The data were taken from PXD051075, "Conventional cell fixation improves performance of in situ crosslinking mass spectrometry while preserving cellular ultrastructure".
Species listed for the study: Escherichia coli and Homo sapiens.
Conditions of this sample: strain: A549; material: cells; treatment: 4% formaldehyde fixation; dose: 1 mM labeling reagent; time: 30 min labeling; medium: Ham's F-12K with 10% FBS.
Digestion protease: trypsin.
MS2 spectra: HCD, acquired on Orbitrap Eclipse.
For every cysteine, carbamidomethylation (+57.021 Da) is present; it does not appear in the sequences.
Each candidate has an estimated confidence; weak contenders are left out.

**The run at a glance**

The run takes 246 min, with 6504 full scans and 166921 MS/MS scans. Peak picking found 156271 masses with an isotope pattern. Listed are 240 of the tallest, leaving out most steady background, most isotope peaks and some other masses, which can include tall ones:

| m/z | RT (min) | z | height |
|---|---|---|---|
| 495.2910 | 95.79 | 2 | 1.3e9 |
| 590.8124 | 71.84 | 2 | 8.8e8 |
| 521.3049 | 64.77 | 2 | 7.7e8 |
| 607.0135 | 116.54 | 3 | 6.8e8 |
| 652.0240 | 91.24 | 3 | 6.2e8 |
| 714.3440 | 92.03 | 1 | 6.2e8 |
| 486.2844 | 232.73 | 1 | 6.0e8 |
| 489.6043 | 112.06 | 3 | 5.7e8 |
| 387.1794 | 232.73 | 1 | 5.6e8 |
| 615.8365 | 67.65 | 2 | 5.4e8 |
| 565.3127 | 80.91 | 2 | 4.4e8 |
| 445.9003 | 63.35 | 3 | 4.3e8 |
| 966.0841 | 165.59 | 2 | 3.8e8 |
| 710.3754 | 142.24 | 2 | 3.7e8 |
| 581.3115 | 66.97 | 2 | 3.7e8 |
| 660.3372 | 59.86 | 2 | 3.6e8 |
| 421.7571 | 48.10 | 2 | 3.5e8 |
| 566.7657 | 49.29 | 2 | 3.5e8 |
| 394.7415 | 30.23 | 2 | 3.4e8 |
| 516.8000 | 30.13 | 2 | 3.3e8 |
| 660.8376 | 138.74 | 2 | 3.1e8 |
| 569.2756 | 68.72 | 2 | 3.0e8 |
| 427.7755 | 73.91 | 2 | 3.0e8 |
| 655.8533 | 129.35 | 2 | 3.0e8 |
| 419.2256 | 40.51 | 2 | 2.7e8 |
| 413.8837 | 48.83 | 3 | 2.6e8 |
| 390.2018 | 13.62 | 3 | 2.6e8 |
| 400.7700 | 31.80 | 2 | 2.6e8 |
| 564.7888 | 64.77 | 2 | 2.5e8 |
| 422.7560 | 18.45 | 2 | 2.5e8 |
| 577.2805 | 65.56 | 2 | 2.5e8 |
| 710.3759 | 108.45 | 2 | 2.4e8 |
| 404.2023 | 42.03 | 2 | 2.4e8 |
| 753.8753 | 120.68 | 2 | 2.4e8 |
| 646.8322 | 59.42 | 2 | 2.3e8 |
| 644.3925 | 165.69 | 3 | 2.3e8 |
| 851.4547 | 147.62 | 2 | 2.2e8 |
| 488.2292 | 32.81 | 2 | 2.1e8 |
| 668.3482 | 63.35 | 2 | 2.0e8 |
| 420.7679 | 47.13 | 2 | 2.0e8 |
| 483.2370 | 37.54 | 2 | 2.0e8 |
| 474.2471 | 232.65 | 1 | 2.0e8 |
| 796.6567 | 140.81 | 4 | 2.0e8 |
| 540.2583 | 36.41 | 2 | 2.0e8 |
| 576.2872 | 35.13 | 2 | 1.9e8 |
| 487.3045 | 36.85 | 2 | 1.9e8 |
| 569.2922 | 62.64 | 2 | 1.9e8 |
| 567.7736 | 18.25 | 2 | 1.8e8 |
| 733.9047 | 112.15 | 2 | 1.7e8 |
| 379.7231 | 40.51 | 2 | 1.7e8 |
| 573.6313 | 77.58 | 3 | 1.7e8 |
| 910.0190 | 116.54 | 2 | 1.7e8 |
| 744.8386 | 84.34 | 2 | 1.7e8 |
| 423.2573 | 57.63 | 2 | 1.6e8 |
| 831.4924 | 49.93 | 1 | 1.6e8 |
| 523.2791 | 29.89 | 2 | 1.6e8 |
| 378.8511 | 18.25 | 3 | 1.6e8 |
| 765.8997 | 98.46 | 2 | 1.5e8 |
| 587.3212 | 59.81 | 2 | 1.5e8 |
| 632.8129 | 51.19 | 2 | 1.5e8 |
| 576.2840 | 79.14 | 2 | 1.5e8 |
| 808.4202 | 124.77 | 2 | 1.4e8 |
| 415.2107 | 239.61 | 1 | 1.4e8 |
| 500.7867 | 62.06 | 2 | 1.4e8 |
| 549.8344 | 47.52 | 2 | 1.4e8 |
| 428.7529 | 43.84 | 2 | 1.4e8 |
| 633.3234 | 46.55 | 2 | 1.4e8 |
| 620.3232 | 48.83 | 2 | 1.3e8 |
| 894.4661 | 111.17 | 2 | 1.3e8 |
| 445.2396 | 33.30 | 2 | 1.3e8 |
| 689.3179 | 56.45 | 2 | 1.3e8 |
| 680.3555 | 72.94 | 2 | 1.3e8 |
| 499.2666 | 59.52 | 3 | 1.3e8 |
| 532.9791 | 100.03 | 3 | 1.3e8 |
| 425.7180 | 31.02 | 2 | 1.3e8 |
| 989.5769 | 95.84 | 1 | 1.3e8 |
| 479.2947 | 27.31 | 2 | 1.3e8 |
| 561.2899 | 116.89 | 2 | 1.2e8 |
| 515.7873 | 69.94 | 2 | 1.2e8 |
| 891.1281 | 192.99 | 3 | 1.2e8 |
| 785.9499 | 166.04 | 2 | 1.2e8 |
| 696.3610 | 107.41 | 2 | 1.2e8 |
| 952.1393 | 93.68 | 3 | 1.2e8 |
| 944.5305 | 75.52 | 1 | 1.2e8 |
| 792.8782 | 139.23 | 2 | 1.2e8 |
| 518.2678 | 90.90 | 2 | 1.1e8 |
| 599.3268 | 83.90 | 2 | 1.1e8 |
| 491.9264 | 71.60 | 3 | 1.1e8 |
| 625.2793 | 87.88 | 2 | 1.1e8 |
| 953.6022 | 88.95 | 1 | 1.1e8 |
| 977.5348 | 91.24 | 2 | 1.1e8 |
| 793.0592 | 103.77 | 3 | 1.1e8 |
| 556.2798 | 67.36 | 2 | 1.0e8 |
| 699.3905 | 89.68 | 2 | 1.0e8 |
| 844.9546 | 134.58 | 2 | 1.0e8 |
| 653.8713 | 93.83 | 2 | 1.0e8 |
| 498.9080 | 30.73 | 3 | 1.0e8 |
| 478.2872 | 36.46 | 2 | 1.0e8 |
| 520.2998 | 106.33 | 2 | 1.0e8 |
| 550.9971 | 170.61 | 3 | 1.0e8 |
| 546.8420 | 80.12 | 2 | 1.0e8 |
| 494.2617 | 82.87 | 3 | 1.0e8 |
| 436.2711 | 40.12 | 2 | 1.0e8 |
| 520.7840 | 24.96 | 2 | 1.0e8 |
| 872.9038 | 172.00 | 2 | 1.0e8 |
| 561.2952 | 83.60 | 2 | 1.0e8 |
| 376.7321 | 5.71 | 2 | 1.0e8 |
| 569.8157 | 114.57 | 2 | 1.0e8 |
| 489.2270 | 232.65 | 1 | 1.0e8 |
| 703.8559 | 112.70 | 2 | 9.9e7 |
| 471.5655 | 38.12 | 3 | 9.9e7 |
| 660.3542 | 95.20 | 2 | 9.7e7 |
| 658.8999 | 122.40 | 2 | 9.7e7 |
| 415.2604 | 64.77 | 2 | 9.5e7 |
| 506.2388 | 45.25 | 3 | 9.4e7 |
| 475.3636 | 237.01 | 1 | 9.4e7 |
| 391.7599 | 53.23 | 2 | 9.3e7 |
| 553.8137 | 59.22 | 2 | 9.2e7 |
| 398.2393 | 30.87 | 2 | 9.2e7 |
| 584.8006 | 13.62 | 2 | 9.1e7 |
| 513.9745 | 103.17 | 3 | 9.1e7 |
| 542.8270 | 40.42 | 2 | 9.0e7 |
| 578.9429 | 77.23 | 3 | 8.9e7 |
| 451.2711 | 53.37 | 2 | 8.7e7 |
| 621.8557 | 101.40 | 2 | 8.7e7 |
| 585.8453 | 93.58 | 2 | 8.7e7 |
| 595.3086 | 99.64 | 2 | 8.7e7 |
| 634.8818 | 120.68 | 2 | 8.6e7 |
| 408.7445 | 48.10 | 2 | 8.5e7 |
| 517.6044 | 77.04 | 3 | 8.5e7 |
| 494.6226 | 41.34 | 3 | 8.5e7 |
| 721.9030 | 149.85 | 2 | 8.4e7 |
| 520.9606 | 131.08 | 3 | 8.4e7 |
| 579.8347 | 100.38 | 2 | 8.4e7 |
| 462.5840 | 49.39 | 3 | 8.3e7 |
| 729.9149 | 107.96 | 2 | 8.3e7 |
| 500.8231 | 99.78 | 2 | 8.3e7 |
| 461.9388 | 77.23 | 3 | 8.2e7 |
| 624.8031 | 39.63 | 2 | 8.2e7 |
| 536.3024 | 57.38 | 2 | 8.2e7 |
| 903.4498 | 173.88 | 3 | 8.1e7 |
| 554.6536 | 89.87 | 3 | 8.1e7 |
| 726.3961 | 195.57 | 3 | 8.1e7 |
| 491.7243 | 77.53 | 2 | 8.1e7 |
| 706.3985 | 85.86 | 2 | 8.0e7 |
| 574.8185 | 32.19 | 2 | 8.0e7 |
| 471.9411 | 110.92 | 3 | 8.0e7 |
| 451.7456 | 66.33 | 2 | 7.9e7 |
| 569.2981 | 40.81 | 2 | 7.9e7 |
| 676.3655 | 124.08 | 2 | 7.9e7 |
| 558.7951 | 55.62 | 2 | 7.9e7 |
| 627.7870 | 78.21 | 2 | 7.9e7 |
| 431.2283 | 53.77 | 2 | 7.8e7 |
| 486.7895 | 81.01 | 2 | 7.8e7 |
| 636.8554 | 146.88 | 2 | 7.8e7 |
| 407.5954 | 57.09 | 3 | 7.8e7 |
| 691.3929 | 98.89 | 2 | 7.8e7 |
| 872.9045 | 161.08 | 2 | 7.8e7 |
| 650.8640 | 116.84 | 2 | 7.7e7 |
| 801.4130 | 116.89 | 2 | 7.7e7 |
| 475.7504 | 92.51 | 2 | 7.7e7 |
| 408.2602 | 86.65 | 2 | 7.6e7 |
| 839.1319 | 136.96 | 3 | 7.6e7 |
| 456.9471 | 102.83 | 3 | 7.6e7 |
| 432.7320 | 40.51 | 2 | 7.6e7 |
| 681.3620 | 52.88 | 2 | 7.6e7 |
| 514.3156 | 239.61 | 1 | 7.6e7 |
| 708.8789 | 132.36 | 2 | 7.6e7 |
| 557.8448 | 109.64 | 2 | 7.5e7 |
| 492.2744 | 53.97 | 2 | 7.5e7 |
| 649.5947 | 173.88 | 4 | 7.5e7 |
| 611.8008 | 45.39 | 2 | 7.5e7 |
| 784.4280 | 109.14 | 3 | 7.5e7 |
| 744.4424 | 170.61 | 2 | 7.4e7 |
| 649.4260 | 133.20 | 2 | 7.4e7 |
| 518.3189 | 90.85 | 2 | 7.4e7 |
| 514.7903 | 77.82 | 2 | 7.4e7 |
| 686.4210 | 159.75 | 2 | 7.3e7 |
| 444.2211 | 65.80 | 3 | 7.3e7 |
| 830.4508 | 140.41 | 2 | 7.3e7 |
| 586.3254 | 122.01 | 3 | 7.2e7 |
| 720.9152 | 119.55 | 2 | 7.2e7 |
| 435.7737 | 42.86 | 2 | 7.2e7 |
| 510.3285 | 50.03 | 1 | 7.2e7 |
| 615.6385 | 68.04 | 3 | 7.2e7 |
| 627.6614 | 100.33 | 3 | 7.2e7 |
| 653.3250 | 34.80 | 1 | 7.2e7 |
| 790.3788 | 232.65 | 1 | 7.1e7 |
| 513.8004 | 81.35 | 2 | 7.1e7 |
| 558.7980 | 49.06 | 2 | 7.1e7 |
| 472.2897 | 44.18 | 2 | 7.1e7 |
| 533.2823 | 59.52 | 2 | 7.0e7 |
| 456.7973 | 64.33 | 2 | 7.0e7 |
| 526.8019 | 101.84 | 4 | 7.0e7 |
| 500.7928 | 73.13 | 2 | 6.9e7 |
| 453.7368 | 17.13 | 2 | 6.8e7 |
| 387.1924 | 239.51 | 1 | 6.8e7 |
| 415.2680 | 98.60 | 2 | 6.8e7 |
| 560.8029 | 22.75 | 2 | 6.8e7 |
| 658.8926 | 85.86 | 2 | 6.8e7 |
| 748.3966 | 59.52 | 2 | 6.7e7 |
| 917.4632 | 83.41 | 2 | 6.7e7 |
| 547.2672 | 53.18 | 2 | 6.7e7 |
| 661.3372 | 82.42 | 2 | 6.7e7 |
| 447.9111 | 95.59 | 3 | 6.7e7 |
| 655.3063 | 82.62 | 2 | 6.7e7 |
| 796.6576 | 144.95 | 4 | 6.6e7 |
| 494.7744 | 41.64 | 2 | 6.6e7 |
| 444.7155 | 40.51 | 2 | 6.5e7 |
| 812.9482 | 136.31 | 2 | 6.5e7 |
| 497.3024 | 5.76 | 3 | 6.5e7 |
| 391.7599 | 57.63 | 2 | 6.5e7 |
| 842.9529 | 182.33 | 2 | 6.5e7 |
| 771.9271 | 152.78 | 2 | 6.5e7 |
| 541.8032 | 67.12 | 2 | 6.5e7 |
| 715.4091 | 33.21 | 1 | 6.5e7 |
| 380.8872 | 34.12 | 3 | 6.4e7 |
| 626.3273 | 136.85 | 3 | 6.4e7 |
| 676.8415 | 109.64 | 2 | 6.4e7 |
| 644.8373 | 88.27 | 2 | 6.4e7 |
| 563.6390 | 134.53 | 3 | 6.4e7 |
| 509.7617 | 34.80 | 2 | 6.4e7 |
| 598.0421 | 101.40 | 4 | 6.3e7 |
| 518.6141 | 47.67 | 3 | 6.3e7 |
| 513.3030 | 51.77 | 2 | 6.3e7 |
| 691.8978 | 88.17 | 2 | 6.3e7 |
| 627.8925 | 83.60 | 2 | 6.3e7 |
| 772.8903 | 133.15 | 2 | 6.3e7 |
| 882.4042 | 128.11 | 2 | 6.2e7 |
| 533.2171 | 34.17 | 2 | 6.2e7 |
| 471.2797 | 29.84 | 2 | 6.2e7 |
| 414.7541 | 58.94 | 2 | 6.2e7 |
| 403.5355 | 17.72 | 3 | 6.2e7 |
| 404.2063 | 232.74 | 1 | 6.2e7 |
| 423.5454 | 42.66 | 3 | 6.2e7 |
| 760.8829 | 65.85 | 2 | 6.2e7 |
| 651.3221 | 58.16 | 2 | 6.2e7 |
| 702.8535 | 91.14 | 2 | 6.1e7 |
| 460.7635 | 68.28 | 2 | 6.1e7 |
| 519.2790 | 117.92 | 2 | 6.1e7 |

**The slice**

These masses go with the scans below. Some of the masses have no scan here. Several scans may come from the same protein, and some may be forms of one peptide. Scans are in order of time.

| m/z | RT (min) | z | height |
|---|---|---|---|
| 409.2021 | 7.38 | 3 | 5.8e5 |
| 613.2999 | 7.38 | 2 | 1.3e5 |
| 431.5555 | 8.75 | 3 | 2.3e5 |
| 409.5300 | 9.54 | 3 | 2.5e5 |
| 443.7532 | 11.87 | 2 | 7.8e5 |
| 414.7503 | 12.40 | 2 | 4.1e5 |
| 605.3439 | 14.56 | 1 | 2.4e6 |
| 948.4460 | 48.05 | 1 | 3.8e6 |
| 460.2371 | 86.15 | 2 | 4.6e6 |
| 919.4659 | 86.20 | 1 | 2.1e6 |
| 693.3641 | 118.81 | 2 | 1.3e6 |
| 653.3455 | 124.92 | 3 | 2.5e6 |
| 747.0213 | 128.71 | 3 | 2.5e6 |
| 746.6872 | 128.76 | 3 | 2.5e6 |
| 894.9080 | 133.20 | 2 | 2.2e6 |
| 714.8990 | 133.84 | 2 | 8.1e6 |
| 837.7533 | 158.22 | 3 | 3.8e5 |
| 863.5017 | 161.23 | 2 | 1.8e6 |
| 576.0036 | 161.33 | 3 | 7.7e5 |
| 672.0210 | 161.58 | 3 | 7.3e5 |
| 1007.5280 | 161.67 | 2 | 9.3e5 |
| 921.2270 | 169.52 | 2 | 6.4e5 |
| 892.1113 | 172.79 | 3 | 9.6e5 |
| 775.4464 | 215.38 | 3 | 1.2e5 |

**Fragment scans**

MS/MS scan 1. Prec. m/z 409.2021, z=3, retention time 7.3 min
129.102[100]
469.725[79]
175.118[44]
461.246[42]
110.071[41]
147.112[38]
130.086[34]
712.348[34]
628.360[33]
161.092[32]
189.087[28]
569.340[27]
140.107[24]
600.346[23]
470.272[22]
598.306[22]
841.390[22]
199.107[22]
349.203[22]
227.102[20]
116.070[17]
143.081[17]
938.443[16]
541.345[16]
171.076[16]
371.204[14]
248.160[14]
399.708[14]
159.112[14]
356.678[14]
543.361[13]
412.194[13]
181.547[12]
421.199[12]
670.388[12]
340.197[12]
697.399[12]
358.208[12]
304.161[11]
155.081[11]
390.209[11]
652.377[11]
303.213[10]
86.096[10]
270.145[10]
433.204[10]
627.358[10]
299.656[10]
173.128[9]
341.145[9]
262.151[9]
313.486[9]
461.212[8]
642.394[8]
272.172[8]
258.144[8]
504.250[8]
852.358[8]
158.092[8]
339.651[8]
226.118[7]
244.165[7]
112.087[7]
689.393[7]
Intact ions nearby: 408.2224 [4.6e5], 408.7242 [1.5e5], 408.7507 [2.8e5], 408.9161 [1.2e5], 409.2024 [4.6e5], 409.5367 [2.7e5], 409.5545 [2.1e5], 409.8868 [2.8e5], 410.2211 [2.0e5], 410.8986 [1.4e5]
Sequence: TSVPENHAQSR
Match confidence: confident
From: Serine/arginine repetitive matrix protein 2 (SRRM2, Q9UQ35)
Peak identities:
| m/z | ion |
|---|---|
| 110.071 | immonium H |
| 112.087 | immonium R-NH3 |
| 158.092 | y1-NH3 |
| 161.092 | a2 |
| 171.076 | b2-H2O |
| 175.118 | y1 |
| 189.087 | b2 |
| 262.151 | y2 |
| 270.145 | b3-H2O |
| 299.656 | y5^2+ |
| 313.486 | y8^3+ |
| 341.145 | int. PEN |
| 356.678 | y6^2+ |
| 390.209 | y3 |
| 412.194 | y7-H2O^2+ |
| 421.199 | y7^2+ |
| 461.212 | y8-NH3^2+ |
| 461.246 | y4 |
| 469.725 | y8^2+ |
| 598.306 | y5 |
| 712.348 | y6 |
| 841.390 | y7 |
| 938.443 | y8 |

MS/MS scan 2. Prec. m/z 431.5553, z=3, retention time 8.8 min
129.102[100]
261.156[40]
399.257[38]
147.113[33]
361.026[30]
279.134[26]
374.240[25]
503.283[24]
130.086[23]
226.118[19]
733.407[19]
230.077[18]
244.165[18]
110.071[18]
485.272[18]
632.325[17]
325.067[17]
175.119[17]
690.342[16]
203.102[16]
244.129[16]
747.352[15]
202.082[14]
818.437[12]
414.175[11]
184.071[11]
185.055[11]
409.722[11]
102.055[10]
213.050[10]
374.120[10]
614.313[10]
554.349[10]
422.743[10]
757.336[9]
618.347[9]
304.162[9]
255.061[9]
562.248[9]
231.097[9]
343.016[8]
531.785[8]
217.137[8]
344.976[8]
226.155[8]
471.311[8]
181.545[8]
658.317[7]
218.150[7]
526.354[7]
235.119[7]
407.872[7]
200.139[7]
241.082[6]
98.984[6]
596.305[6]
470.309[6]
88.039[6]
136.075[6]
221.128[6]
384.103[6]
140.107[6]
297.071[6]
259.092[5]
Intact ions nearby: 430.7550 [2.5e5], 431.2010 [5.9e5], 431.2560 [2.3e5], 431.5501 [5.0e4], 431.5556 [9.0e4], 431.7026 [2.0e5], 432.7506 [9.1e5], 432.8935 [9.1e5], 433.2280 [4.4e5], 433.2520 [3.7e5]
Sequence: TEMIKKEEER
Match confidence: fairly confident
From: RNA polymerase-associated protein LEO1 (LEO1, Q8WVC0)
Peak identities:
| m/z | ion |
|---|---|
| 102.055 | immonium E |
| 175.119 | y1 |
| 203.102 | a2 |
| 231.097 | b2 |
| 304.162 | y2 |
| 409.722 | y6^2+ |
| 531.785 | y8^2+ |
| 562.248 | y4 |
| 596.305 | y9^2+ |
| 690.342 | y5 |
| 818.437 | y6 |
Probable second peptide in the scan: NDEELNK (2+), giving y1 147.113, b2 230.077, y2 261.156, y3 374.240, y4 503.283, y5 632.325, y6 747.352

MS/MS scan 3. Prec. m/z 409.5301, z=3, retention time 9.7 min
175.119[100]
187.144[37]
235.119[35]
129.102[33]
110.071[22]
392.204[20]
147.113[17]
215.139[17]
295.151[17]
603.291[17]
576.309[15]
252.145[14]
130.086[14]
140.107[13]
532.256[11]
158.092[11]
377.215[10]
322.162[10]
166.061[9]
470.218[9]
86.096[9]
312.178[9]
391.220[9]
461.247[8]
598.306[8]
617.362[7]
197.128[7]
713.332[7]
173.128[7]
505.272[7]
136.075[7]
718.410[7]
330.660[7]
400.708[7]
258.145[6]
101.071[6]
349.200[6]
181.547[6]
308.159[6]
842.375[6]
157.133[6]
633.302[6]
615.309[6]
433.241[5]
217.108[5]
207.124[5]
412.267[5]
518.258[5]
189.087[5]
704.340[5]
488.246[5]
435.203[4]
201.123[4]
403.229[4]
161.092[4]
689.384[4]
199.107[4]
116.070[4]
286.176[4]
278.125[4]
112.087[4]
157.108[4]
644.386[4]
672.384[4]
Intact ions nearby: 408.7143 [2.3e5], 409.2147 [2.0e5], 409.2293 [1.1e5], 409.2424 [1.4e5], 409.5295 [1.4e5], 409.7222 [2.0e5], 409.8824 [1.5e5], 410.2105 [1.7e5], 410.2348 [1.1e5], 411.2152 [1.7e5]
Relative to scan 1, this peptide measures about 0.98 Da heavier. Shared peaks include that scan's b2, y1, y4 and y5. Moved by the same mass, divided by the ion's charge: that scan's y6 to 713.332, y7 to 842.375, y8^2+ to 470.218.
Sequence: TSVPEN(+0.98)HAQSR
Match confidence: confident
From: Serine/arginine repetitive matrix protein 2 (SRRM2, Q9UQ35)
Peak identities:
| m/z | ion |
|---|---|
| 101.071 | immonium Q |
| 110.071 | immonium H |
| 112.087 | immonium R-NH3 |
| 157.108 | y1-H2O |
| 158.092 | y1-NH3 |
| 161.092 | a2 |
| 175.119 | y1 |
| 189.087 | b2 |
| 461.247 | y4 |
| 470.218 | y8^2+ |
| 598.306 | y5 |
| 713.332 | y6 |
| 842.375 | y7 |

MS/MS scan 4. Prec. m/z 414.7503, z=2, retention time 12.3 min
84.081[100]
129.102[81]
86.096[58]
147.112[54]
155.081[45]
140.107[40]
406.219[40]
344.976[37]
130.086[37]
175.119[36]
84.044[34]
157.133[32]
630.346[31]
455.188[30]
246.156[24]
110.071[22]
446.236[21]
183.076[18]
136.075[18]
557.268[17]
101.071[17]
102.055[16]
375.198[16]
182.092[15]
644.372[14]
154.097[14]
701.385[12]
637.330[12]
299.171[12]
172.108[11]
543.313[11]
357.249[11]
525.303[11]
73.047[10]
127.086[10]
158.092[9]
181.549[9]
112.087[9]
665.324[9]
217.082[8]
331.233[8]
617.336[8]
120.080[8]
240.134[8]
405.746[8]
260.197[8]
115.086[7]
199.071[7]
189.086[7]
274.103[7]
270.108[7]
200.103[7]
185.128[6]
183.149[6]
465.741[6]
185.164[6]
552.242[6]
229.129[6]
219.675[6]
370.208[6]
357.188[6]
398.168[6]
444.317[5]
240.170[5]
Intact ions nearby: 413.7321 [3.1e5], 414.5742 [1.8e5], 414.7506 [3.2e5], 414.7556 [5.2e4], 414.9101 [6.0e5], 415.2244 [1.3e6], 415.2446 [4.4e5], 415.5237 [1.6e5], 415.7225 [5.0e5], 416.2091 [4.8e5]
Sequence: NALAIAGAK
Match confidence: tentative
From: Uncharacterized protein (ECs_1239, A7UQV7, Escherichia coli), if the peptide is right
Peak identities:
| m/z | ion |
|---|---|
| 84.081 | immonium K-NH3 |
| 86.096 | immonium L/I |
| 129.102 | y1-H2O |
| 130.086 | y1-NH3 |
| 147.112 | y1 |
| 158.092 | a2 |
| 299.171 | b3 |
| 370.208 | b4 |
| 405.746 | parent-H2O^2+ |

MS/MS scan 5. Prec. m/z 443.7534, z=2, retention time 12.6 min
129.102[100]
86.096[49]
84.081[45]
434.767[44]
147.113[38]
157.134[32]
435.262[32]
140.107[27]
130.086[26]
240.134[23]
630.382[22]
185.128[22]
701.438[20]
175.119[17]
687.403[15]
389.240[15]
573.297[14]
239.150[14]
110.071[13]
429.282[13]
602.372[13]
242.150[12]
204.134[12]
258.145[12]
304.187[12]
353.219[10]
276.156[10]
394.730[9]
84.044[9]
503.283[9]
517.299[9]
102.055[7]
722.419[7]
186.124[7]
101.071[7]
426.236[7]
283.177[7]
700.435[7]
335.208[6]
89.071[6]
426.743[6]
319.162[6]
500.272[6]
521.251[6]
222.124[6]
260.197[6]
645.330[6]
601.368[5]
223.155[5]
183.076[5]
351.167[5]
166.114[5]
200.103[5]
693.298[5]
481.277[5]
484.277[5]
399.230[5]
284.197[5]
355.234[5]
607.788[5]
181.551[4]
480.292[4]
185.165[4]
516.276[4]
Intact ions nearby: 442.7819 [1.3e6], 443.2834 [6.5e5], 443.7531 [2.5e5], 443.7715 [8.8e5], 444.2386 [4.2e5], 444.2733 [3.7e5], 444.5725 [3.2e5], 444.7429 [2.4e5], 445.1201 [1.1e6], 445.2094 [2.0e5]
Sequence: QLQQLEK
Match confidence: leaning
Peak identities:
| m/z | ion |
|---|---|
| 84.044 | immonium E-H2O |
| 84.081 | immonium K-NH3 |
| 86.096 | immonium L/I |
| 101.071 | a1 |
| 102.055 | immonium E |
| 129.102 | y1-H2O |
| 130.086 | y1-NH3 |
| 147.113 | y1 |
| 242.150 | b2 |
| 258.145 | y2-H2O |
| 276.156 | y2 |
| 389.240 | y3 |
| 500.272 | y4-NH3 |
| 517.299 | y4 |

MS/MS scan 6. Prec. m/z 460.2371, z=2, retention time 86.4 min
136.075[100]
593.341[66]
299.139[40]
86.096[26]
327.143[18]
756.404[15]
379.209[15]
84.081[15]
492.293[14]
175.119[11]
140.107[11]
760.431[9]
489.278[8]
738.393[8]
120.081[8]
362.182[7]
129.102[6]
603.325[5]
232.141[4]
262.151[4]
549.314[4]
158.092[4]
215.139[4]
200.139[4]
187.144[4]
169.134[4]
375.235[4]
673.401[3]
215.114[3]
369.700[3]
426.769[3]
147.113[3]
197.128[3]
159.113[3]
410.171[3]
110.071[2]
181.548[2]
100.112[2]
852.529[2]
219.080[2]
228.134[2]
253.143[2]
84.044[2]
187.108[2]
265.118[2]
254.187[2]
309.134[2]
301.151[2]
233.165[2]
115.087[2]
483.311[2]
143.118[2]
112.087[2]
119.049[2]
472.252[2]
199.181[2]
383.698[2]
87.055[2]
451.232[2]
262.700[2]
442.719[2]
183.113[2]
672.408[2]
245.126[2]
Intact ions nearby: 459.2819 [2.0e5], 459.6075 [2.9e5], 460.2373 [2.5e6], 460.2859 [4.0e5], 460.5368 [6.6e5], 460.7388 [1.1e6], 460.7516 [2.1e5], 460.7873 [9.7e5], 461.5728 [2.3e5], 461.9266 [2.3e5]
Sequence: YYTLFGR
Match confidence: confident
From: Bifunctional glutamate/proline--tRNA ligase (EPRS1, P07814)
Peak identities:
| m/z | ion |
|---|---|
| 86.096 | immonium L/I |
| 112.087 | immonium R-NH3 |
| 120.081 | immonium F |
| 136.075 | immonium Y |
| 158.092 | y1-NH3 |
| 175.119 | y1 |
| 187.144 | int. TL-CO |
| 197.128 | int. TL-H2O |
| 215.114 | y2-NH3 |
| 215.139 | int. TL |
| 232.141 | y2 |
| 265.118 | int. YT |
| 299.139 | a2 |
| 362.182 | y3-NH3 |
| 369.700 | y6-H2O^2+ |
| 379.209 | y3 |
| 410.171 | b3-H2O |
| 451.232 | parent-H2O^2+ |
| 492.293 | y4 |
| 593.341 | y5 |
| 738.393 | y6-H2O |
| 756.404 | y6 |

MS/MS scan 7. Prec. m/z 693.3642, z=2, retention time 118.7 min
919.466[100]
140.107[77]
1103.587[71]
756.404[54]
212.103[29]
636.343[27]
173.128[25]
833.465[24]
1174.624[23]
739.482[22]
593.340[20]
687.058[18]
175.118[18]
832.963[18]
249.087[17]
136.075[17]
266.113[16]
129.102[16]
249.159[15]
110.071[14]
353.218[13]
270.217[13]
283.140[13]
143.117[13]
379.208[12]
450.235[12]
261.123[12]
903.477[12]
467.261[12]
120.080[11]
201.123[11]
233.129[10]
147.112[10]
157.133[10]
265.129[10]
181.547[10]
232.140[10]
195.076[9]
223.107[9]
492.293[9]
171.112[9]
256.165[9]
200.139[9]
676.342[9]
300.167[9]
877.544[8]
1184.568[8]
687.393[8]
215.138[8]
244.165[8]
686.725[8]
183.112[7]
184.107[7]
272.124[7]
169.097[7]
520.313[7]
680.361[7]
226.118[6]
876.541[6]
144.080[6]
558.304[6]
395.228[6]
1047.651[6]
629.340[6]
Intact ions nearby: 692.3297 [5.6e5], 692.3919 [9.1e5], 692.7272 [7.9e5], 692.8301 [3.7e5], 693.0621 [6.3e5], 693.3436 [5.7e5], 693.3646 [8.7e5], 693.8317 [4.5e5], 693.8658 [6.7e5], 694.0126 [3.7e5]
Against scan 6, the neutral mass is about 466.25 Da heavier. Recurring here: scan 6's y1, y2, y3, y4, y5 and y6.
Sequence: NPAK(+56.03)YYTLFGR
Match confidence: fairly confident
From: Bifunctional glutamate/proline--tRNA ligase (EPRS1, P07814)
Peak identities:
| m/z | ion |
|---|---|
| 120.080 | immonium F |
| 136.075 | immonium Y |
| 169.097 | int. PA |
| 175.118 | y1 |
| 184.107 | a2 |
| 195.076 | b2-NH3 |
| 212.103 | b2 |
| 215.138 | int. TL |
| 232.140 | y2 |
| 256.165 | int. AK(+56.03) |
| 265.129 | b3-H2O |
| 266.113 | b3-NH3 |
| 283.140 | b3 |
| 353.218 | int. PAK(+56.03) |
| 379.208 | y3 |
| 450.235 | b4-NH3 |
| 467.261 | b4 |
| 492.293 | y4 |
| 593.340 | y5 |
| 636.343 | y10^2+ |
| 756.404 | y6 |
| 919.466 | y7 |
| 1103.587 | y8 |
| 1174.624 | y9 |

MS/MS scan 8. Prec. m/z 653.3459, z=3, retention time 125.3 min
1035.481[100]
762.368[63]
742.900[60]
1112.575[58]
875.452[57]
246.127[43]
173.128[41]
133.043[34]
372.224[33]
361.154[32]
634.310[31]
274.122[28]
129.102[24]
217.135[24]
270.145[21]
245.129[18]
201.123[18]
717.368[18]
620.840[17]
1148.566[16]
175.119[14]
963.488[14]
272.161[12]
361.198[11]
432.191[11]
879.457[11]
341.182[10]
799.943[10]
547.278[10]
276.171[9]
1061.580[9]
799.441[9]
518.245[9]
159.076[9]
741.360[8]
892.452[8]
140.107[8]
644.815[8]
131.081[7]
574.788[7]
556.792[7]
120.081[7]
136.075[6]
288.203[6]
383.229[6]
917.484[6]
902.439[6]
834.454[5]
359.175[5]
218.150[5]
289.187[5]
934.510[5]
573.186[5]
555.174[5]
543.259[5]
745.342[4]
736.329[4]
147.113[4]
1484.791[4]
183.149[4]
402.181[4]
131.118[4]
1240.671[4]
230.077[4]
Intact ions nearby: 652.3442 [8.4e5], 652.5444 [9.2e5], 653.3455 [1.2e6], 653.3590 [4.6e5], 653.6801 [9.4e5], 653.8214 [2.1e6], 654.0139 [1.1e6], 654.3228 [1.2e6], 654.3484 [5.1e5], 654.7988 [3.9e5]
Sequence: SLCIPFKPLCELQPGAK
Match confidence: confident
From: Bifunctional glutamate/proline--tRNA ligase (EPRS1, P07814)
Peak identities:
| m/z | ion |
|---|---|
| 120.081 | immonium F |
| 129.102 | y1-H2O |
| 133.043 | immonium C(cam) |
| 147.113 | y1 |
| 173.128 | a2 |
| 201.123 | b2 |
| 218.150 | y2 |
| 361.154 | b3 |
| 372.224 | y4 |
| 518.245 | int. CIPF |
| 556.792 | y10^2+ |
| 620.840 | y11^2+ |
| 741.360 | int. PLCELQ |
| 742.900 | y13^2+ |
| 799.441 | y14^2+ |
| 799.943 | y14^2+ 13C |
| 879.457 | y15^2+ |
| 902.439 | y8 |
| 1112.575 | y10 |
| 1240.671 | y11 |
| 1484.791 | y13 |
Probable second peptide in the scan: SAICIQSWWR (2+), giving b2 159.076, y1 175.119, b3 272.161, y2 361.198, b4 432.191, y3 547.278, y4 634.310, y5 762.368, y6 875.452, y7 1035.481, y8 1148.566

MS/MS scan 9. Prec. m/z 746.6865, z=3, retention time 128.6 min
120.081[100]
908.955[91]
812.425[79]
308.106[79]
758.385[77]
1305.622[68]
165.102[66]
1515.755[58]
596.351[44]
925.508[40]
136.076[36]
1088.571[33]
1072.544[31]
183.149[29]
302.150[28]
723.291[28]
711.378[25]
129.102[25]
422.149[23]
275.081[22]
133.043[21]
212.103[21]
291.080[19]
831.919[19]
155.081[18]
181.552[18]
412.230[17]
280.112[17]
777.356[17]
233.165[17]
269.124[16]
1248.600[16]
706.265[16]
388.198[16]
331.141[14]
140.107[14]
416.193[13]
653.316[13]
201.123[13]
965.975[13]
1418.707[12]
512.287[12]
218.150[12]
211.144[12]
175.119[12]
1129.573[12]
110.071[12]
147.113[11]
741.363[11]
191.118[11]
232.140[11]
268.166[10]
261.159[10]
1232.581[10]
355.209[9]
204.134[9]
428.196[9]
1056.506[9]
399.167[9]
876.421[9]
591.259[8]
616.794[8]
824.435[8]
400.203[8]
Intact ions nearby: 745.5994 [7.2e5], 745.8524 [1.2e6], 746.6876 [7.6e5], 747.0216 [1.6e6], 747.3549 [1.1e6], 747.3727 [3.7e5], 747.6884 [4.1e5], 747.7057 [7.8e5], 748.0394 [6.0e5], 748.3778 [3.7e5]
Sequence: FCNPGFPIGCYITDK(+56.03)GHAK
Match confidence: fairly confident
From: Transmembrane 9 superfamily member 2 (TM9SF2, Q99805)
Peak identities:
| m/z | ion |
|---|---|
| 110.071 | immonium H |
| 120.081 | immonium F |
| 129.102 | y1-H2O |
| 133.043 | immonium C(cam) |
| 136.076 | immonium Y |
| 147.113 | y1 |
| 155.081 | int. PG |
| 183.149 | int. PI-CO |
| 201.123 | y2-NH3 |
| 211.144 | int. PI |
| 212.103 | int. NP |
| 218.150 | y2 |
| 268.166 | int. PIG |
| 269.124 | int. NPG |
| 275.081 | int. CN |
| 280.112 | a2 |
| 302.150 | int. PGF |
| 308.106 | b2 |
| 331.141 | int. IGC |
| 355.209 | y3 |
| 412.230 | y4 |
| 416.193 | int. NPGF |
| 422.149 | b3 |
| 428.196 | int. PIGC |
| 512.287 | int. PGFPI |
| 591.259 | int. PIGCY |
| 596.351 | y5 |
| 653.316 | y11^2+ |
| 706.265 | b6-NH3 |
| 711.378 | y6 |
| 723.291 | b6 |
| 758.385 | y13^2+ |
| 812.425 | y7 |
| 831.919 | y14^2+ |
| 908.955 | y16^2+ |
| 925.508 | y8 |
| 965.975 | y17^2+ |
| 1088.571 | y9 |
| 1248.600 | y10 |
| 1305.622 | y11 |
| 1418.707 | y12 |
| 1515.755 | y13 |

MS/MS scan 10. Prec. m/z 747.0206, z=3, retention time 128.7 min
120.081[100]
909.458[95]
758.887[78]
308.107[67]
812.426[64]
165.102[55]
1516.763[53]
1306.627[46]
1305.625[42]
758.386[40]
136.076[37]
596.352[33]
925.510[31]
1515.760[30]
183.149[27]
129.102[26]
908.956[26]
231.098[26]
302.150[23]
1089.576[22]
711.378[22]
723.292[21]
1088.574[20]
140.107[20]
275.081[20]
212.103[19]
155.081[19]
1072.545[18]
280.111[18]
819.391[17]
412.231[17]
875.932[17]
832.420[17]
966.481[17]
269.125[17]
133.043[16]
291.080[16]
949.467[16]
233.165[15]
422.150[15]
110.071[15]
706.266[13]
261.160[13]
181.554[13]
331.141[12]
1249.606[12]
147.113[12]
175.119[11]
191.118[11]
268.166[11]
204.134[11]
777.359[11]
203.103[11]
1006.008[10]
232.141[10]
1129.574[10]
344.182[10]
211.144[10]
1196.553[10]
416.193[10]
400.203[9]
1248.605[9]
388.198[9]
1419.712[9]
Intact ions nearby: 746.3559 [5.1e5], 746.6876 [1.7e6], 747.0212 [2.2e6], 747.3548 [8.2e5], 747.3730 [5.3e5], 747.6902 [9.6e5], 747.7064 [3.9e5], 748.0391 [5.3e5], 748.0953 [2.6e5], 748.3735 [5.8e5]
Sequence: FCNPGFPIGCYITDK(+56.03)GHAK picked at isotope +1
Match confidence: fairly confident
From: Transmembrane 9 superfamily member 2 (TM9SF2, Q99805)
Peak identities:
| m/z | ion |
|---|---|
| 110.071 | immonium H |
| 120.081 | immonium F |
| 129.102 | y1-H2O |
| 133.043 | immonium C(cam) |
| 136.076 | immonium Y |
| 147.113 | y1 |
| 155.081 | int. PG |
| 183.149 | int. PI-CO |
| 211.144 | int. PI |
| 212.103 | int. NP |
| 268.166 | int. PIG |
| 269.125 | int. NPG |
| 275.081 | int. CN |
| 280.111 | a2 |
| 302.150 | int. PGF |
| 308.107 | b2 |
| 412.231 | y4 |
| 416.193 | int. NPGF |
| 422.150 | b3 |
| 596.352 | y5 |
| 706.266 | b6-NH3 |
| 711.378 | y6 |
| 723.292 | b6 |
| 758.386 | y13^2+ |
| 758.887 | y13^2+ 13C |
| 812.426 | y7 |
| 908.956 | y16^2+ |
| 909.458 | y16^2+ 13C |
| 925.510 | y8 |
| 1088.574 | y9 |
| 1089.576 | y9 13C |
| 1248.605 | y10 |
| 1249.606 | y10 13C |
| 1305.625 | y11 |
| 1306.627 | y11 13C |
| 1515.760 | y13 |
| 1516.763 | y13 13C |

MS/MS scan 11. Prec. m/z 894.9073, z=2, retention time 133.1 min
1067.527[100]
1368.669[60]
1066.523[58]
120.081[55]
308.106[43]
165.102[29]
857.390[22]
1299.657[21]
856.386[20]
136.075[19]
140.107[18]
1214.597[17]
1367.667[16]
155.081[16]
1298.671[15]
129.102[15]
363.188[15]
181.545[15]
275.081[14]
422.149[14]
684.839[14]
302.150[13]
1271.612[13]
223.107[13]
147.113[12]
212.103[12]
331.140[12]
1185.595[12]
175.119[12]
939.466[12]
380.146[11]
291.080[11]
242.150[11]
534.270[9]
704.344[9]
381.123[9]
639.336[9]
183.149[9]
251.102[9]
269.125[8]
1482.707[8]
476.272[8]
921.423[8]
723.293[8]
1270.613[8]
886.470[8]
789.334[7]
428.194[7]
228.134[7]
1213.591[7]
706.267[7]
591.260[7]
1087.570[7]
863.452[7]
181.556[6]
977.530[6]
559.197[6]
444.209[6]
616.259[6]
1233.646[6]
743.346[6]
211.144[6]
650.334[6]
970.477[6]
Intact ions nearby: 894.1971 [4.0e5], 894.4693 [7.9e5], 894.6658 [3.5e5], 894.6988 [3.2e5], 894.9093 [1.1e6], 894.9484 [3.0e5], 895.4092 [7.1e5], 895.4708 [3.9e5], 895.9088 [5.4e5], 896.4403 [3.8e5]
Compared with scan 9, this peptide measures about 449.24 Da lighter. Shared peaks include scan 9's b2, b3, b6 and y1. Moved by the same mass: scan 9's y7 to 363.188 (y3 here), y8 to 476.272 (y4 here), y9 to 639.336 (y5 here), y11 to 856.386 (y7 here), y13 to 1066.523 (y9 here).
Sequence: FCNPGFPIGCYITDK
Match confidence: confident
From: Transmembrane 9 superfamily member 2 (TM9SF2, Q99805)
Peak identities:
| m/z | ion |
|---|---|
| 120.081 | immonium F |
| 129.102 | y1-H2O |
| 136.075 | immonium Y |
| 147.113 | y1 |
| 269.125 | int. NPG |
| 302.150 | int. PGF |
| 308.106 | b2 |
| 363.188 | y3 |
| 381.123 | int. GCY |
| 422.149 | b3 |
| 428.194 | int. PIGC |
| 476.272 | y4 |
| 559.197 | b5-NH3 |
| 591.260 | int. PIGCY |
| 639.336 | y5 |
| 704.344 | int. PIGCYI |
| 706.267 | b6-NH3 |
| 723.293 | b6 |
| 856.386 | y7 |
| 857.390 | y7 13C |
| 1066.523 | y9 |
| 1213.591 | y10 |
| 1270.613 | y11 |
| 1367.667 | y12 |

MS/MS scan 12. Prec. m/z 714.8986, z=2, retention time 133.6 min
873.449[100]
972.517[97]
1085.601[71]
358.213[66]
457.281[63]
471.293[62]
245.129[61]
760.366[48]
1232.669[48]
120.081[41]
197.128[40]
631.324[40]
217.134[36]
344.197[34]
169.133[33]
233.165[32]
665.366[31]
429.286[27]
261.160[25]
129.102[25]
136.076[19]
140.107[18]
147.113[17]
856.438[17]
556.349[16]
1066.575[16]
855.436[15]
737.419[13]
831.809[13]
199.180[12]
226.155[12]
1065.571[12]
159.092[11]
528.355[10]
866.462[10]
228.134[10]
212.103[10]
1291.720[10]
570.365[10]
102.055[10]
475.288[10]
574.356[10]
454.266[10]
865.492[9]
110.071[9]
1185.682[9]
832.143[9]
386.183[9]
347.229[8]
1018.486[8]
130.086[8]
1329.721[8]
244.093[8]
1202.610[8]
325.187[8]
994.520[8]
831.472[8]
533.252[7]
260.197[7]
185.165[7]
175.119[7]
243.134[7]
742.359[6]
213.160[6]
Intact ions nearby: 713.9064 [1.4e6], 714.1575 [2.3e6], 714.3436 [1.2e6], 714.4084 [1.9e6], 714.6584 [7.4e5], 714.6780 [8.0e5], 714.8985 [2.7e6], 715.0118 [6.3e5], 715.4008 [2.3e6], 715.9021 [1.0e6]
Sequence: VPFLVLECPNLK
Match confidence: confident
From: Oligosaccharyltransferase complex subunit OSTC (OSTC, Q9NRP0)
Peak identities:
| m/z | ion |
|---|---|
| 102.055 | immonium E |
| 120.081 | immonium F |
| 129.102 | y1-H2O |
| 130.086 | y1-NH3 |
| 147.113 | y1 |
| 169.133 | a2 |
| 185.165 | int. LV-CO |
| 197.128 | b2 |
| 212.103 | int. PN |
| 213.160 | int. LV |
| 217.134 | int. PF-CO |
| 228.134 | int. NL |
| 233.165 | int. FL-CO |
| 243.134 | int. LE |
| 245.129 | int. PF |
| 260.197 | y2 |
| 261.160 | int. FL |
| 325.187 | int. PNL |
| 344.197 | b3 |
| 358.213 | int. PFL |
| 429.286 | a4 |
| 454.266 | y4-NH3 |
| 457.281 | b4 |
| 471.293 | y4 |
| 528.355 | a5 |
| 556.349 | b5 |
| 570.365 | int. PFLVL |
| 631.324 | y5 |
| 665.366 | y11^2+ |
| 742.359 | y6-H2O |
| 760.366 | y6 |
| 855.436 | y7-H2O |
| 856.438 | y7-H2O 13C |
| 873.449 | y7 |
| 972.517 | y8 |
| 1085.601 | y9 |
| 1232.669 | y10 |
| 1329.721 | y11 |
Probable second peptide in the scan: QAWFIENEEQEYVQTVK (3+), giving y3 347.229, b3 386.183, y4 475.288, b4 533.252, y5 574.356, y6 737.419, y7 866.462, y8 994.520

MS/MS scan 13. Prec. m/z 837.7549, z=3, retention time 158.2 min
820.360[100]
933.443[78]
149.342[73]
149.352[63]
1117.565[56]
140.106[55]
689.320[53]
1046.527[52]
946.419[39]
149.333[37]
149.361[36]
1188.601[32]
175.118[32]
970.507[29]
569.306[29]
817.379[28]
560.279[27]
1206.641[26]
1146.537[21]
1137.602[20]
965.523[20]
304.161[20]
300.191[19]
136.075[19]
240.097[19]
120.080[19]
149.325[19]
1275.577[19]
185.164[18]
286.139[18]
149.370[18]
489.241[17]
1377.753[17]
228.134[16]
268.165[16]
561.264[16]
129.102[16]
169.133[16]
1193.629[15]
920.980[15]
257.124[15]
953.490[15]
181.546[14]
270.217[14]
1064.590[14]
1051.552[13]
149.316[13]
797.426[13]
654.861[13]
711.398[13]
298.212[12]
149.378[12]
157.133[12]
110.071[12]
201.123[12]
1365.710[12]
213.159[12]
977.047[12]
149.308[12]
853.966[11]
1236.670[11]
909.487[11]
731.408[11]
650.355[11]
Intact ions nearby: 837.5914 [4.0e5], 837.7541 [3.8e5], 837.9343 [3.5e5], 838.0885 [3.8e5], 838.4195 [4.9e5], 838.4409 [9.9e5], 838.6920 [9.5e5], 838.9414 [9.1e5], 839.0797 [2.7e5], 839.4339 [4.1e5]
Sequence: AVIQHFQEK(+56.03)VESLEQEAANER
Match confidence: fairly confident
From: Amyloid-beta precursor protein (APP, P05067)
Peak identities:
| m/z | ion |
|---|---|
| 110.071 | immonium H |
| 120.080 | immonium F |
| 175.118 | y1 |
| 257.124 | int. AAN |
| 304.161 | y2 |
| 489.241 | y4 |
| 560.279 | y5 |
| 569.306 | b9^2+ |
| 689.320 | y6 |
| 817.379 | y7 |
| 946.419 | y8 |
| 953.490 | b8 |
| 1137.602 | b9 |
| 1146.537 | y10 |
| 1236.670 | b10 |
| 1275.577 | y11 |
| 1365.710 | b11 |

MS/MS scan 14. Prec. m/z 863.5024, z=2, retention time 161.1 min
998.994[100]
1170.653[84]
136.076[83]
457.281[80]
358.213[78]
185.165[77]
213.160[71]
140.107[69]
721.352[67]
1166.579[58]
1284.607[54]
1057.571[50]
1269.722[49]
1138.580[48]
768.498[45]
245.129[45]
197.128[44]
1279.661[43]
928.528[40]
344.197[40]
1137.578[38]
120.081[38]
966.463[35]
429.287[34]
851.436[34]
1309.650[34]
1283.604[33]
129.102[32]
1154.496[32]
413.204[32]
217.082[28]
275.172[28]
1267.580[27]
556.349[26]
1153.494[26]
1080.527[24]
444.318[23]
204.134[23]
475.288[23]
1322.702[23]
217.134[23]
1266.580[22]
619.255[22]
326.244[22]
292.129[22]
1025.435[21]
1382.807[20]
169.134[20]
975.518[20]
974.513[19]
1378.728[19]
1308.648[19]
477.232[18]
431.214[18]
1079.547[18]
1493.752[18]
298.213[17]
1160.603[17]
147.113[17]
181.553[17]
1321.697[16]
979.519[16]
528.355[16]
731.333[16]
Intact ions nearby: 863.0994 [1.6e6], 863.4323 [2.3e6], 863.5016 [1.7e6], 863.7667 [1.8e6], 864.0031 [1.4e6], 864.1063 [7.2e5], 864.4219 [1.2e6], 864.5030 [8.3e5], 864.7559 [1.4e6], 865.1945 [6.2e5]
Compared with scan 12, this peptide measures about 297.21 Da heavier. The peaks in common include scan 12's b2, b3, b4, b5 and y1. Shifted by that mass: that scan's y4 to 768.498 (y6 here), y5 to 928.528 (y7 here), y6 to 1057.571 (y8 here), y7 to 1170.653 (y9 here), y8 to 1269.722 (y10 here).
Sequence: VPFLVLECPNLK(+56.03)LK
Match confidence: fairly confident
From: Oligosaccharyltransferase complex subunit OSTC (OSTC, Q9NRP0)
Peak identities:
| m/z | ion |
|---|---|
| 120.081 | immonium F |
| 129.102 | y1-H2O |
| 147.113 | y1 |
| 169.134 | a2 |
| 197.128 | b2 |
| 326.244 | int. LVL |
| 344.197 | b3 |
| 358.213 | int. PFL |
| 429.287 | a4 |
| 444.318 | y3 |
| 457.281 | b4 |
| 528.355 | a5 |
| 556.349 | b5 |
| 768.498 | y6 |
| 928.528 | y7 |
| 1057.571 | y8 |
| 1170.653 | y9 |
| 1269.722 | y10 |
| 1382.807 | y11 |

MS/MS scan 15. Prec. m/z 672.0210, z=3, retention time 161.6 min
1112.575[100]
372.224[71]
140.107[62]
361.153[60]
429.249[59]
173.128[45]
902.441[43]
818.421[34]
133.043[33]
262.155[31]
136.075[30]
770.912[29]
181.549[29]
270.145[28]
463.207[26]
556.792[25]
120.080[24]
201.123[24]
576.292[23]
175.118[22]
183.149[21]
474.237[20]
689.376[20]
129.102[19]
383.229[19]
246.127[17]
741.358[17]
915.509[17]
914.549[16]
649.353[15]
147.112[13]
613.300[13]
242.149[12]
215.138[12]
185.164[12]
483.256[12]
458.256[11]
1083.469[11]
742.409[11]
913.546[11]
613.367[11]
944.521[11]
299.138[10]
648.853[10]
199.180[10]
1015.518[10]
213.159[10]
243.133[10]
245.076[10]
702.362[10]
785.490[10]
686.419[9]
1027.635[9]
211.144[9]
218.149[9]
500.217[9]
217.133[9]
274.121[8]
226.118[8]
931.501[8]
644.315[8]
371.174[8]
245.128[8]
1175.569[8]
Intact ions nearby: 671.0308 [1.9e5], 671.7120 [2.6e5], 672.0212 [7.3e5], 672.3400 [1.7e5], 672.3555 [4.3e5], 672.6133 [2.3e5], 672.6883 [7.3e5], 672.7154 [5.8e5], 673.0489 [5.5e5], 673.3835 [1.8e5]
Compared with scan 8, this peptide measures about 56.03 Da heavier. Shared peaks include scan 8's b2, b3, y1, y2, y4, y8, y10 and y10^2+. Shifted by that mass, divided by the ion's charge: scan 8's y11^2+ to 648.853, y13^2+ to 770.912.
Sequence: SLCIPFK(+56.03)PLCELQPGAK
Match confidence: fairly confident
From: Bifunctional glutamate/proline--tRNA ligase (EPRS1, P07814)
Peak identities:
| m/z | ion |
|---|---|
| 120.080 | immonium F |
| 129.102 | y1-H2O |
| 133.043 | immonium C(cam) |
| 147.112 | y1 |
| 173.128 | a2 |
| 201.123 | b2 |
| 218.149 | y2 |
| 226.118 | int. PGA |
| 361.153 | b3 |
| 371.174 | int. CIP |
| 372.224 | y4 |
| 429.249 | int. PFK(+56.03) |
| 474.237 | b4 |
| 483.256 | y5-NH3 |
| 500.217 | int. PLCE |
| 556.792 | y10^2+ |
| 613.300 | int. PLCEL |
| 613.367 | y6 |
| 648.853 | y11^2+ |
| 649.353 | y11^2+ 13C |
| 741.358 | int. PLCELQ |
| 742.409 | y7 |
| 770.912 | y13^2+ |
| 902.441 | y8 |
| 1015.518 | y9 |
| 1112.575 | y10 |

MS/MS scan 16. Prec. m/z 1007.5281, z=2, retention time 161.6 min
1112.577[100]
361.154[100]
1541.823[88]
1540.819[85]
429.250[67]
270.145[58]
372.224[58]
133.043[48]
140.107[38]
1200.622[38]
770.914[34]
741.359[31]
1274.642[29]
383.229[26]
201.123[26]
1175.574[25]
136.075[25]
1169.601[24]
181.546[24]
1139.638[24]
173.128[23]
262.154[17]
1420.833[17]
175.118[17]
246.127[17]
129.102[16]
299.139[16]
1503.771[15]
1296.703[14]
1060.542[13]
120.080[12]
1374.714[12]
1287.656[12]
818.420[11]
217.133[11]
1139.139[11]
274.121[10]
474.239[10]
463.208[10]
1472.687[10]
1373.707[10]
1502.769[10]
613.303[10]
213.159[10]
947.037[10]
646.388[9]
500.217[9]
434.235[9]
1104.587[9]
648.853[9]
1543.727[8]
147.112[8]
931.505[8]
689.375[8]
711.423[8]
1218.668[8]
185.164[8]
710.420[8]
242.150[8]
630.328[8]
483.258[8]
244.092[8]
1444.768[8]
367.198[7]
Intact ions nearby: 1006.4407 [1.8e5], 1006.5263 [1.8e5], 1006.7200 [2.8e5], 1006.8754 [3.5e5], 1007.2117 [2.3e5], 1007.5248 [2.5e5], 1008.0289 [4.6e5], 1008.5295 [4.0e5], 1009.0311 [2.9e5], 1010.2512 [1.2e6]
Sequence: SLCIPFK(+56.03)PLCELQPGAK
Match confidence: tentative
From: Bifunctional glutamate/proline--tRNA ligase (EPRS1, P07814), if the peptide is right
Peak identities:
| m/z | ion |
|---|---|
| 120.080 | immonium F |
| 129.102 | y1-H2O |
| 133.043 | immonium C(cam) |
| 147.112 | y1 |
| 173.128 | a2 |
| 201.123 | b2 |
| 361.154 | b3 |
| 372.224 | y4 |
| 429.250 | int. PFK(+56.03) |
| 474.239 | b4 |
| 483.258 | y5-NH3 |
| 500.217 | int. PLCE |
| 613.303 | int. PLCEL |
| 648.853 | y11^2+ |
| 741.359 | int. PLCELQ |
| 770.914 | y13^2+ |
| 1112.577 | y10 |
| 1296.703 | y11 |
| 1540.819 | y13 |
| 1541.823 | y13 13C |

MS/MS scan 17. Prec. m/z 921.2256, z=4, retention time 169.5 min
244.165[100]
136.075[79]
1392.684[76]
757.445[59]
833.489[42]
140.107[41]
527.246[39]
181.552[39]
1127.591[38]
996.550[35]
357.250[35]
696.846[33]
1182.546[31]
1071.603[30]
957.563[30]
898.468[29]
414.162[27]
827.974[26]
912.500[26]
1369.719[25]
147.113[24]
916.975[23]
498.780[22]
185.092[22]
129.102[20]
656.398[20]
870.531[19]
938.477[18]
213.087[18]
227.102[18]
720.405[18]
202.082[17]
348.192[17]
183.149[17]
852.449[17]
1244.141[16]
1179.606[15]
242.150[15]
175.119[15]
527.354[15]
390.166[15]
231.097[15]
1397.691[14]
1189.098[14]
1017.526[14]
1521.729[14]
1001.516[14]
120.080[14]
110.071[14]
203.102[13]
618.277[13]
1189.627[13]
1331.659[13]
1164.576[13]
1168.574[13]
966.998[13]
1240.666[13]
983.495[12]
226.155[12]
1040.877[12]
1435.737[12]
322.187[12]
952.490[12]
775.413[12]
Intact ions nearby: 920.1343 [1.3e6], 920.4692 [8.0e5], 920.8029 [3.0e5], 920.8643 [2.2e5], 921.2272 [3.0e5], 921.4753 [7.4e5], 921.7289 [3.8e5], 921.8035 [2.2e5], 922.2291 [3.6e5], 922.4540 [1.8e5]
Sequence: ETSNLYK(+56.03)IQFHNVKPEYLDAYNSLTEAVLPK picked at isotope +1
Match confidence: doubtful
Competing matches: ETSNLYKIQFHNVK(+56.03)PEYLDAYNSLTEAVLPK picked at isotope +1 (doubtful)
From: Protein NipSnap homolog 1 (NIPSNAP1, Q9BPW8), if the peptide is right
Peak identities, assuming the first:
| m/z | ion |
|---|---|
| 110.071 | immonium H |
| 120.080 | immonium F |
| 129.102 | y1-H2O |
| 136.075 | immonium Y |
| 147.113 | y1 |
| 203.102 | a2 |
| 213.087 | b2-H2O |
| 226.155 | y2-H2O |
| 231.097 | b2 |
| 244.165 | y2 |
| 357.250 | y3 |
| 390.166 | int. PEY |
| 414.162 | b4-H2O |
| 527.246 | b5-H2O |
| 527.354 | y5 |
| 618.277 | int. PEYLD |
| 656.398 | y6 |
| 757.445 | y7 |
| 870.531 | y8 |
| 957.563 | y9 |
| 1017.526 | y18-NH3^2+ |
| 1071.603 | y10 |

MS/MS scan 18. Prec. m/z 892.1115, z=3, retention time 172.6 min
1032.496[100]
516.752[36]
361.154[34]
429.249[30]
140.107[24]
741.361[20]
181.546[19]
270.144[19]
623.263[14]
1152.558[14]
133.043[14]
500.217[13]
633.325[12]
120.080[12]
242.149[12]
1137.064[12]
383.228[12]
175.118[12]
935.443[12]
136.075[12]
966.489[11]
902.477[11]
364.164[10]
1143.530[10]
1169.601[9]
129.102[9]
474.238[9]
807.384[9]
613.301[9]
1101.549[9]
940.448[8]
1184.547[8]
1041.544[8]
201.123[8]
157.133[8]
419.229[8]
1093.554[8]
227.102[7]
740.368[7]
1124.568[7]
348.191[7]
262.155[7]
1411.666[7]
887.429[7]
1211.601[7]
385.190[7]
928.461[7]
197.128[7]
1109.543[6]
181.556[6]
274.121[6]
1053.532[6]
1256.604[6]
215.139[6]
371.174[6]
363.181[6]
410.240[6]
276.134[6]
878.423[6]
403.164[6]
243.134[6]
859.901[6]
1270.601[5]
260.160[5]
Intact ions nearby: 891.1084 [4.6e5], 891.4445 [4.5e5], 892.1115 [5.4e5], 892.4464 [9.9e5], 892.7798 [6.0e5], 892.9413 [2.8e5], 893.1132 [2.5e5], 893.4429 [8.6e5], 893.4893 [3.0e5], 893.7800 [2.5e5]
Sequence: SLCIPFK(+56.03)PLCELQPGAK(+56.03)CVCGK
Match confidence: doubtful
From: Bifunctional glutamate/proline--tRNA ligase (EPRS1, P07814), if the peptide is right
Peak identities:
| m/z | ion |
|---|---|
| 120.080 | immonium F |
| 129.102 | y1-H2O |
| 133.043 | immonium C(cam) |
| 201.123 | b2 |
| 361.154 | b3 |
| 364.164 | y3 |
| 371.174 | int. CIP |
| 403.164 | int. LCE |
| 410.240 | int. PGAK(+56.03) |
| 429.249 | int. PFK(+56.03) |
| 474.238 | b4 |
| 500.217 | int. PLCE |
| 516.752 | y9^2+ |
| 613.301 | int. PLCEL |
| 623.263 | y5 |
| 741.361 | int. PLCELQ |
| 807.384 | y6 |
| 878.423 | y7 |
| 902.477 | b7 |
| 935.443 | y8 |
| 1032.496 | y9 |
| 1143.530 | y10-NH3 |
| 1256.604 | y11-NH3 |

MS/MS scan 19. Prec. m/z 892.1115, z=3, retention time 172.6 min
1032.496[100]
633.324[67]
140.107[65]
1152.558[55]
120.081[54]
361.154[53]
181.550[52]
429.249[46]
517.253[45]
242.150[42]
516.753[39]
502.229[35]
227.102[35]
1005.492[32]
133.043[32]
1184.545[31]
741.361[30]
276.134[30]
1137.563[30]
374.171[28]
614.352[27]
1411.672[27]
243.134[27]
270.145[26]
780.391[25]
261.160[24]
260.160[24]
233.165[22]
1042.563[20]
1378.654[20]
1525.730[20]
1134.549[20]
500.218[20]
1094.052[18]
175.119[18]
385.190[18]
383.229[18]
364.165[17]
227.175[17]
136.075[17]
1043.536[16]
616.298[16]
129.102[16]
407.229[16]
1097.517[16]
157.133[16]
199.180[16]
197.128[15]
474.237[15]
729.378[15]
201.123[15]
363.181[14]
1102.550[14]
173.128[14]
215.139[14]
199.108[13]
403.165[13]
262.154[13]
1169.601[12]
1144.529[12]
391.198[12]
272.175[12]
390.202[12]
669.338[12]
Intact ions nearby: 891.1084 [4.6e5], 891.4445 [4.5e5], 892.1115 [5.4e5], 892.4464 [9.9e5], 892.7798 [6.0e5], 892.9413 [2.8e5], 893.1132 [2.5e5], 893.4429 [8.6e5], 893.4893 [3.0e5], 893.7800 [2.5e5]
Sequence: SLCIPFK(+56.03)PLCELQPGAKCVCGK(+56.03)
Match confidence: tentative
From: Bifunctional glutamate/proline--tRNA ligase (EPRS1, P07814), if the peptide is right
Peak identities:
| m/z | ion |
|---|---|
| 120.081 | immonium F |
| 133.043 | immonium C(cam) |
| 173.128 | a2 |
| 201.123 | b2 |
| 242.150 | y2-H2O |
| 243.134 | y2-NH3 |
| 260.160 | y2 |
| 361.154 | b3 |
| 403.165 | y3-NH3 |
| 429.249 | int. PFK(+56.03) |
| 474.237 | b4 |
| 500.218 | int. PLCE |
| 502.229 | y4-NH3 |
| 516.753 | y9^2+ |
| 517.253 | y9^2+ 13C |
| 741.361 | int. PLCELQ |
| 1032.496 | y9 |

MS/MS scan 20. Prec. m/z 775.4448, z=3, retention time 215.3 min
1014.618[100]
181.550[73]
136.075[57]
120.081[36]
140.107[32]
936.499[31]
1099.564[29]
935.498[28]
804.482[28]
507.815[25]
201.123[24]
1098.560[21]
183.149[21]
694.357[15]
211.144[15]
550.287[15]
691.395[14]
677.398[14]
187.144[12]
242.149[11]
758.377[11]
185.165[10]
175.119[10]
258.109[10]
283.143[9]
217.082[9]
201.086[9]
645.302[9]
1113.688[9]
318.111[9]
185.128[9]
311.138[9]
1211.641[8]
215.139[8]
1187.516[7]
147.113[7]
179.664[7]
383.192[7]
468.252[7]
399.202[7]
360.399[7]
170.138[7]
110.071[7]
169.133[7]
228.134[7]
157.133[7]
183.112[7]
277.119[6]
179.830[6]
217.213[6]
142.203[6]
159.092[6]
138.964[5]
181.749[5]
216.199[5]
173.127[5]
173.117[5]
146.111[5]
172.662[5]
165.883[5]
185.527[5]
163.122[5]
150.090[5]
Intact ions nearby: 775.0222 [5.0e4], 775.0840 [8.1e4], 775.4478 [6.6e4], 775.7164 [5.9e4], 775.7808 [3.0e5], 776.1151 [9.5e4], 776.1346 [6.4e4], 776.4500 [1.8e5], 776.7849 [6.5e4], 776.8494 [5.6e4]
Sequence: FYAK(+56.03)GALQYLVPILTQTLTK
Match confidence: doubtful
From: Importin subunit beta-1 (KPNB1, Q14974), if the peptide is right
Peak identities:
| m/z | ion |
|---|---|
| 120.081 | immonium F |
| 136.075 | immonium Y |
| 147.113 | y1 |
| 157.133 | int. AL-CO |
| 183.149 | int. PI-CO |
| 185.128 | int. AL |
| 187.144 | int. LT-CO |
| 211.144 | int. PI |
| 215.139 | int. LT |
| 242.149 | int. K(+56.03)G |
| 283.143 | a2 |
| 311.138 | b2 |
| 468.252 | b8^2+ |
| 507.815 | y9^2+ |
| 691.395 | y6 |
| 694.357 | b6 |
| 804.482 | y7 |
| 935.498 | b8 |
| 936.499 | b8 13C |
| 1014.618 | y9 |
| 1098.560 | b9 |
| 1099.564 | b9 13C |
| 1113.688 | y10 |
| 1211.641 | b10 |

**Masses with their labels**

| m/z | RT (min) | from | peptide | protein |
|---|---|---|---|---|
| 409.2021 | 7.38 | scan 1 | TSVPENHAQSR | SRRM2 |
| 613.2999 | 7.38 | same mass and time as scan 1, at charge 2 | TSVPENHAQSR | SRRM2 |
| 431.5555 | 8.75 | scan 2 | TEMIKKEEER | LEO1 |
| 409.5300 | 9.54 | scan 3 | TSVPEN(+0.98)HAQSR | SRRM2 |
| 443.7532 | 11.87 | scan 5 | QLQQLEK (uncertain) | - |
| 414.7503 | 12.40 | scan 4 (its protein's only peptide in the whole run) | NALAIAGAK (uncertain) | Uncharacterized protein (A7UQV7), if the peptide is right (rests on one peptide) |
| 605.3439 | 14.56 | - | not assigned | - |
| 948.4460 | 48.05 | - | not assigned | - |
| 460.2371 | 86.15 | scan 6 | YYTLFGR | EPRS1 |
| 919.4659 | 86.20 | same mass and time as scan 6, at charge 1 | YYTLFGR | EPRS1 |
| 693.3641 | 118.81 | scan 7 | NPAK(+56.03)YYTLFGR | EPRS1 |
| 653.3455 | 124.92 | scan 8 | SLCIPFKPLCELQPGAK | EPRS1 |
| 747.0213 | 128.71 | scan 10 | FCNPGFPIGCYITDK(+56.03)GHAK picked at isotope +1 | TM9SF2 |
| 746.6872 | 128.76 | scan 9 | FCNPGFPIGCYITDK(+56.03)GHAK | TM9SF2 |
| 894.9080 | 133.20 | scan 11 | FCNPGFPIGCYITDK | TM9SF2 |
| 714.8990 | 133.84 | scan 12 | VPFLVLECPNLK | OSTC |
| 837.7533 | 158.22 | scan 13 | AVIQHFQEK(+56.03)VESLEQEAANER | APP |
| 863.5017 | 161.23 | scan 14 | VPFLVLECPNLK(+56.03)LK | OSTC |
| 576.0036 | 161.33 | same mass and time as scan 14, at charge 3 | VPFLVLECPNLK(+56.03)LK | OSTC |
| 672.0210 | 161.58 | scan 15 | SLCIPFK(+56.03)PLCELQPGAK | EPRS1 |
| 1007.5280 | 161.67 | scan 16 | SLCIPFK(+56.03)PLCELQPGAK (only a guess) | EPRS1, if the peptide is right |
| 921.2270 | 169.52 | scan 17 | ETSNLYK(+56.03)IQFHNVKPEYLDAYNSLTEAVLPK picked at isotope +1 (only a guess) | NIPSNAP1, if the peptide is right |
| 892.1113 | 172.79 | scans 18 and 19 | SLCIPFK(+56.03)PLCELQPGAKCVCGK(+56.03) (only a guess) | EPRS1, if the peptide is right |
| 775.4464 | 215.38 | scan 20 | FYAK(+56.03)GALQYLVPILTQTLTK (only a guess) | KPNB1, if the peptide is right |

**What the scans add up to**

- Scans 6, 7, 8 and 15: 3 peptides of Bifunctional glutamate/proline--tRNA ligase (EPRS1, P07814). These scans cover residues 1478-1494 and 1500-1510 of its 1512 residues. Scans 16, 18 and 19 may belong here too.
- Scans 9, 10 and 11: 2 peptides of Transmembrane 9 superfamily member 2 (TM9SF2, Q99805). These scans cover residues 173-191 of its 663 residues.
- Scans 12 and 14: 2 peptides of Oligosaccharyltransferase complex subunit OSTC (OSTC, Q9NRP0). These scans cover residues 7-20 of its 149 residues.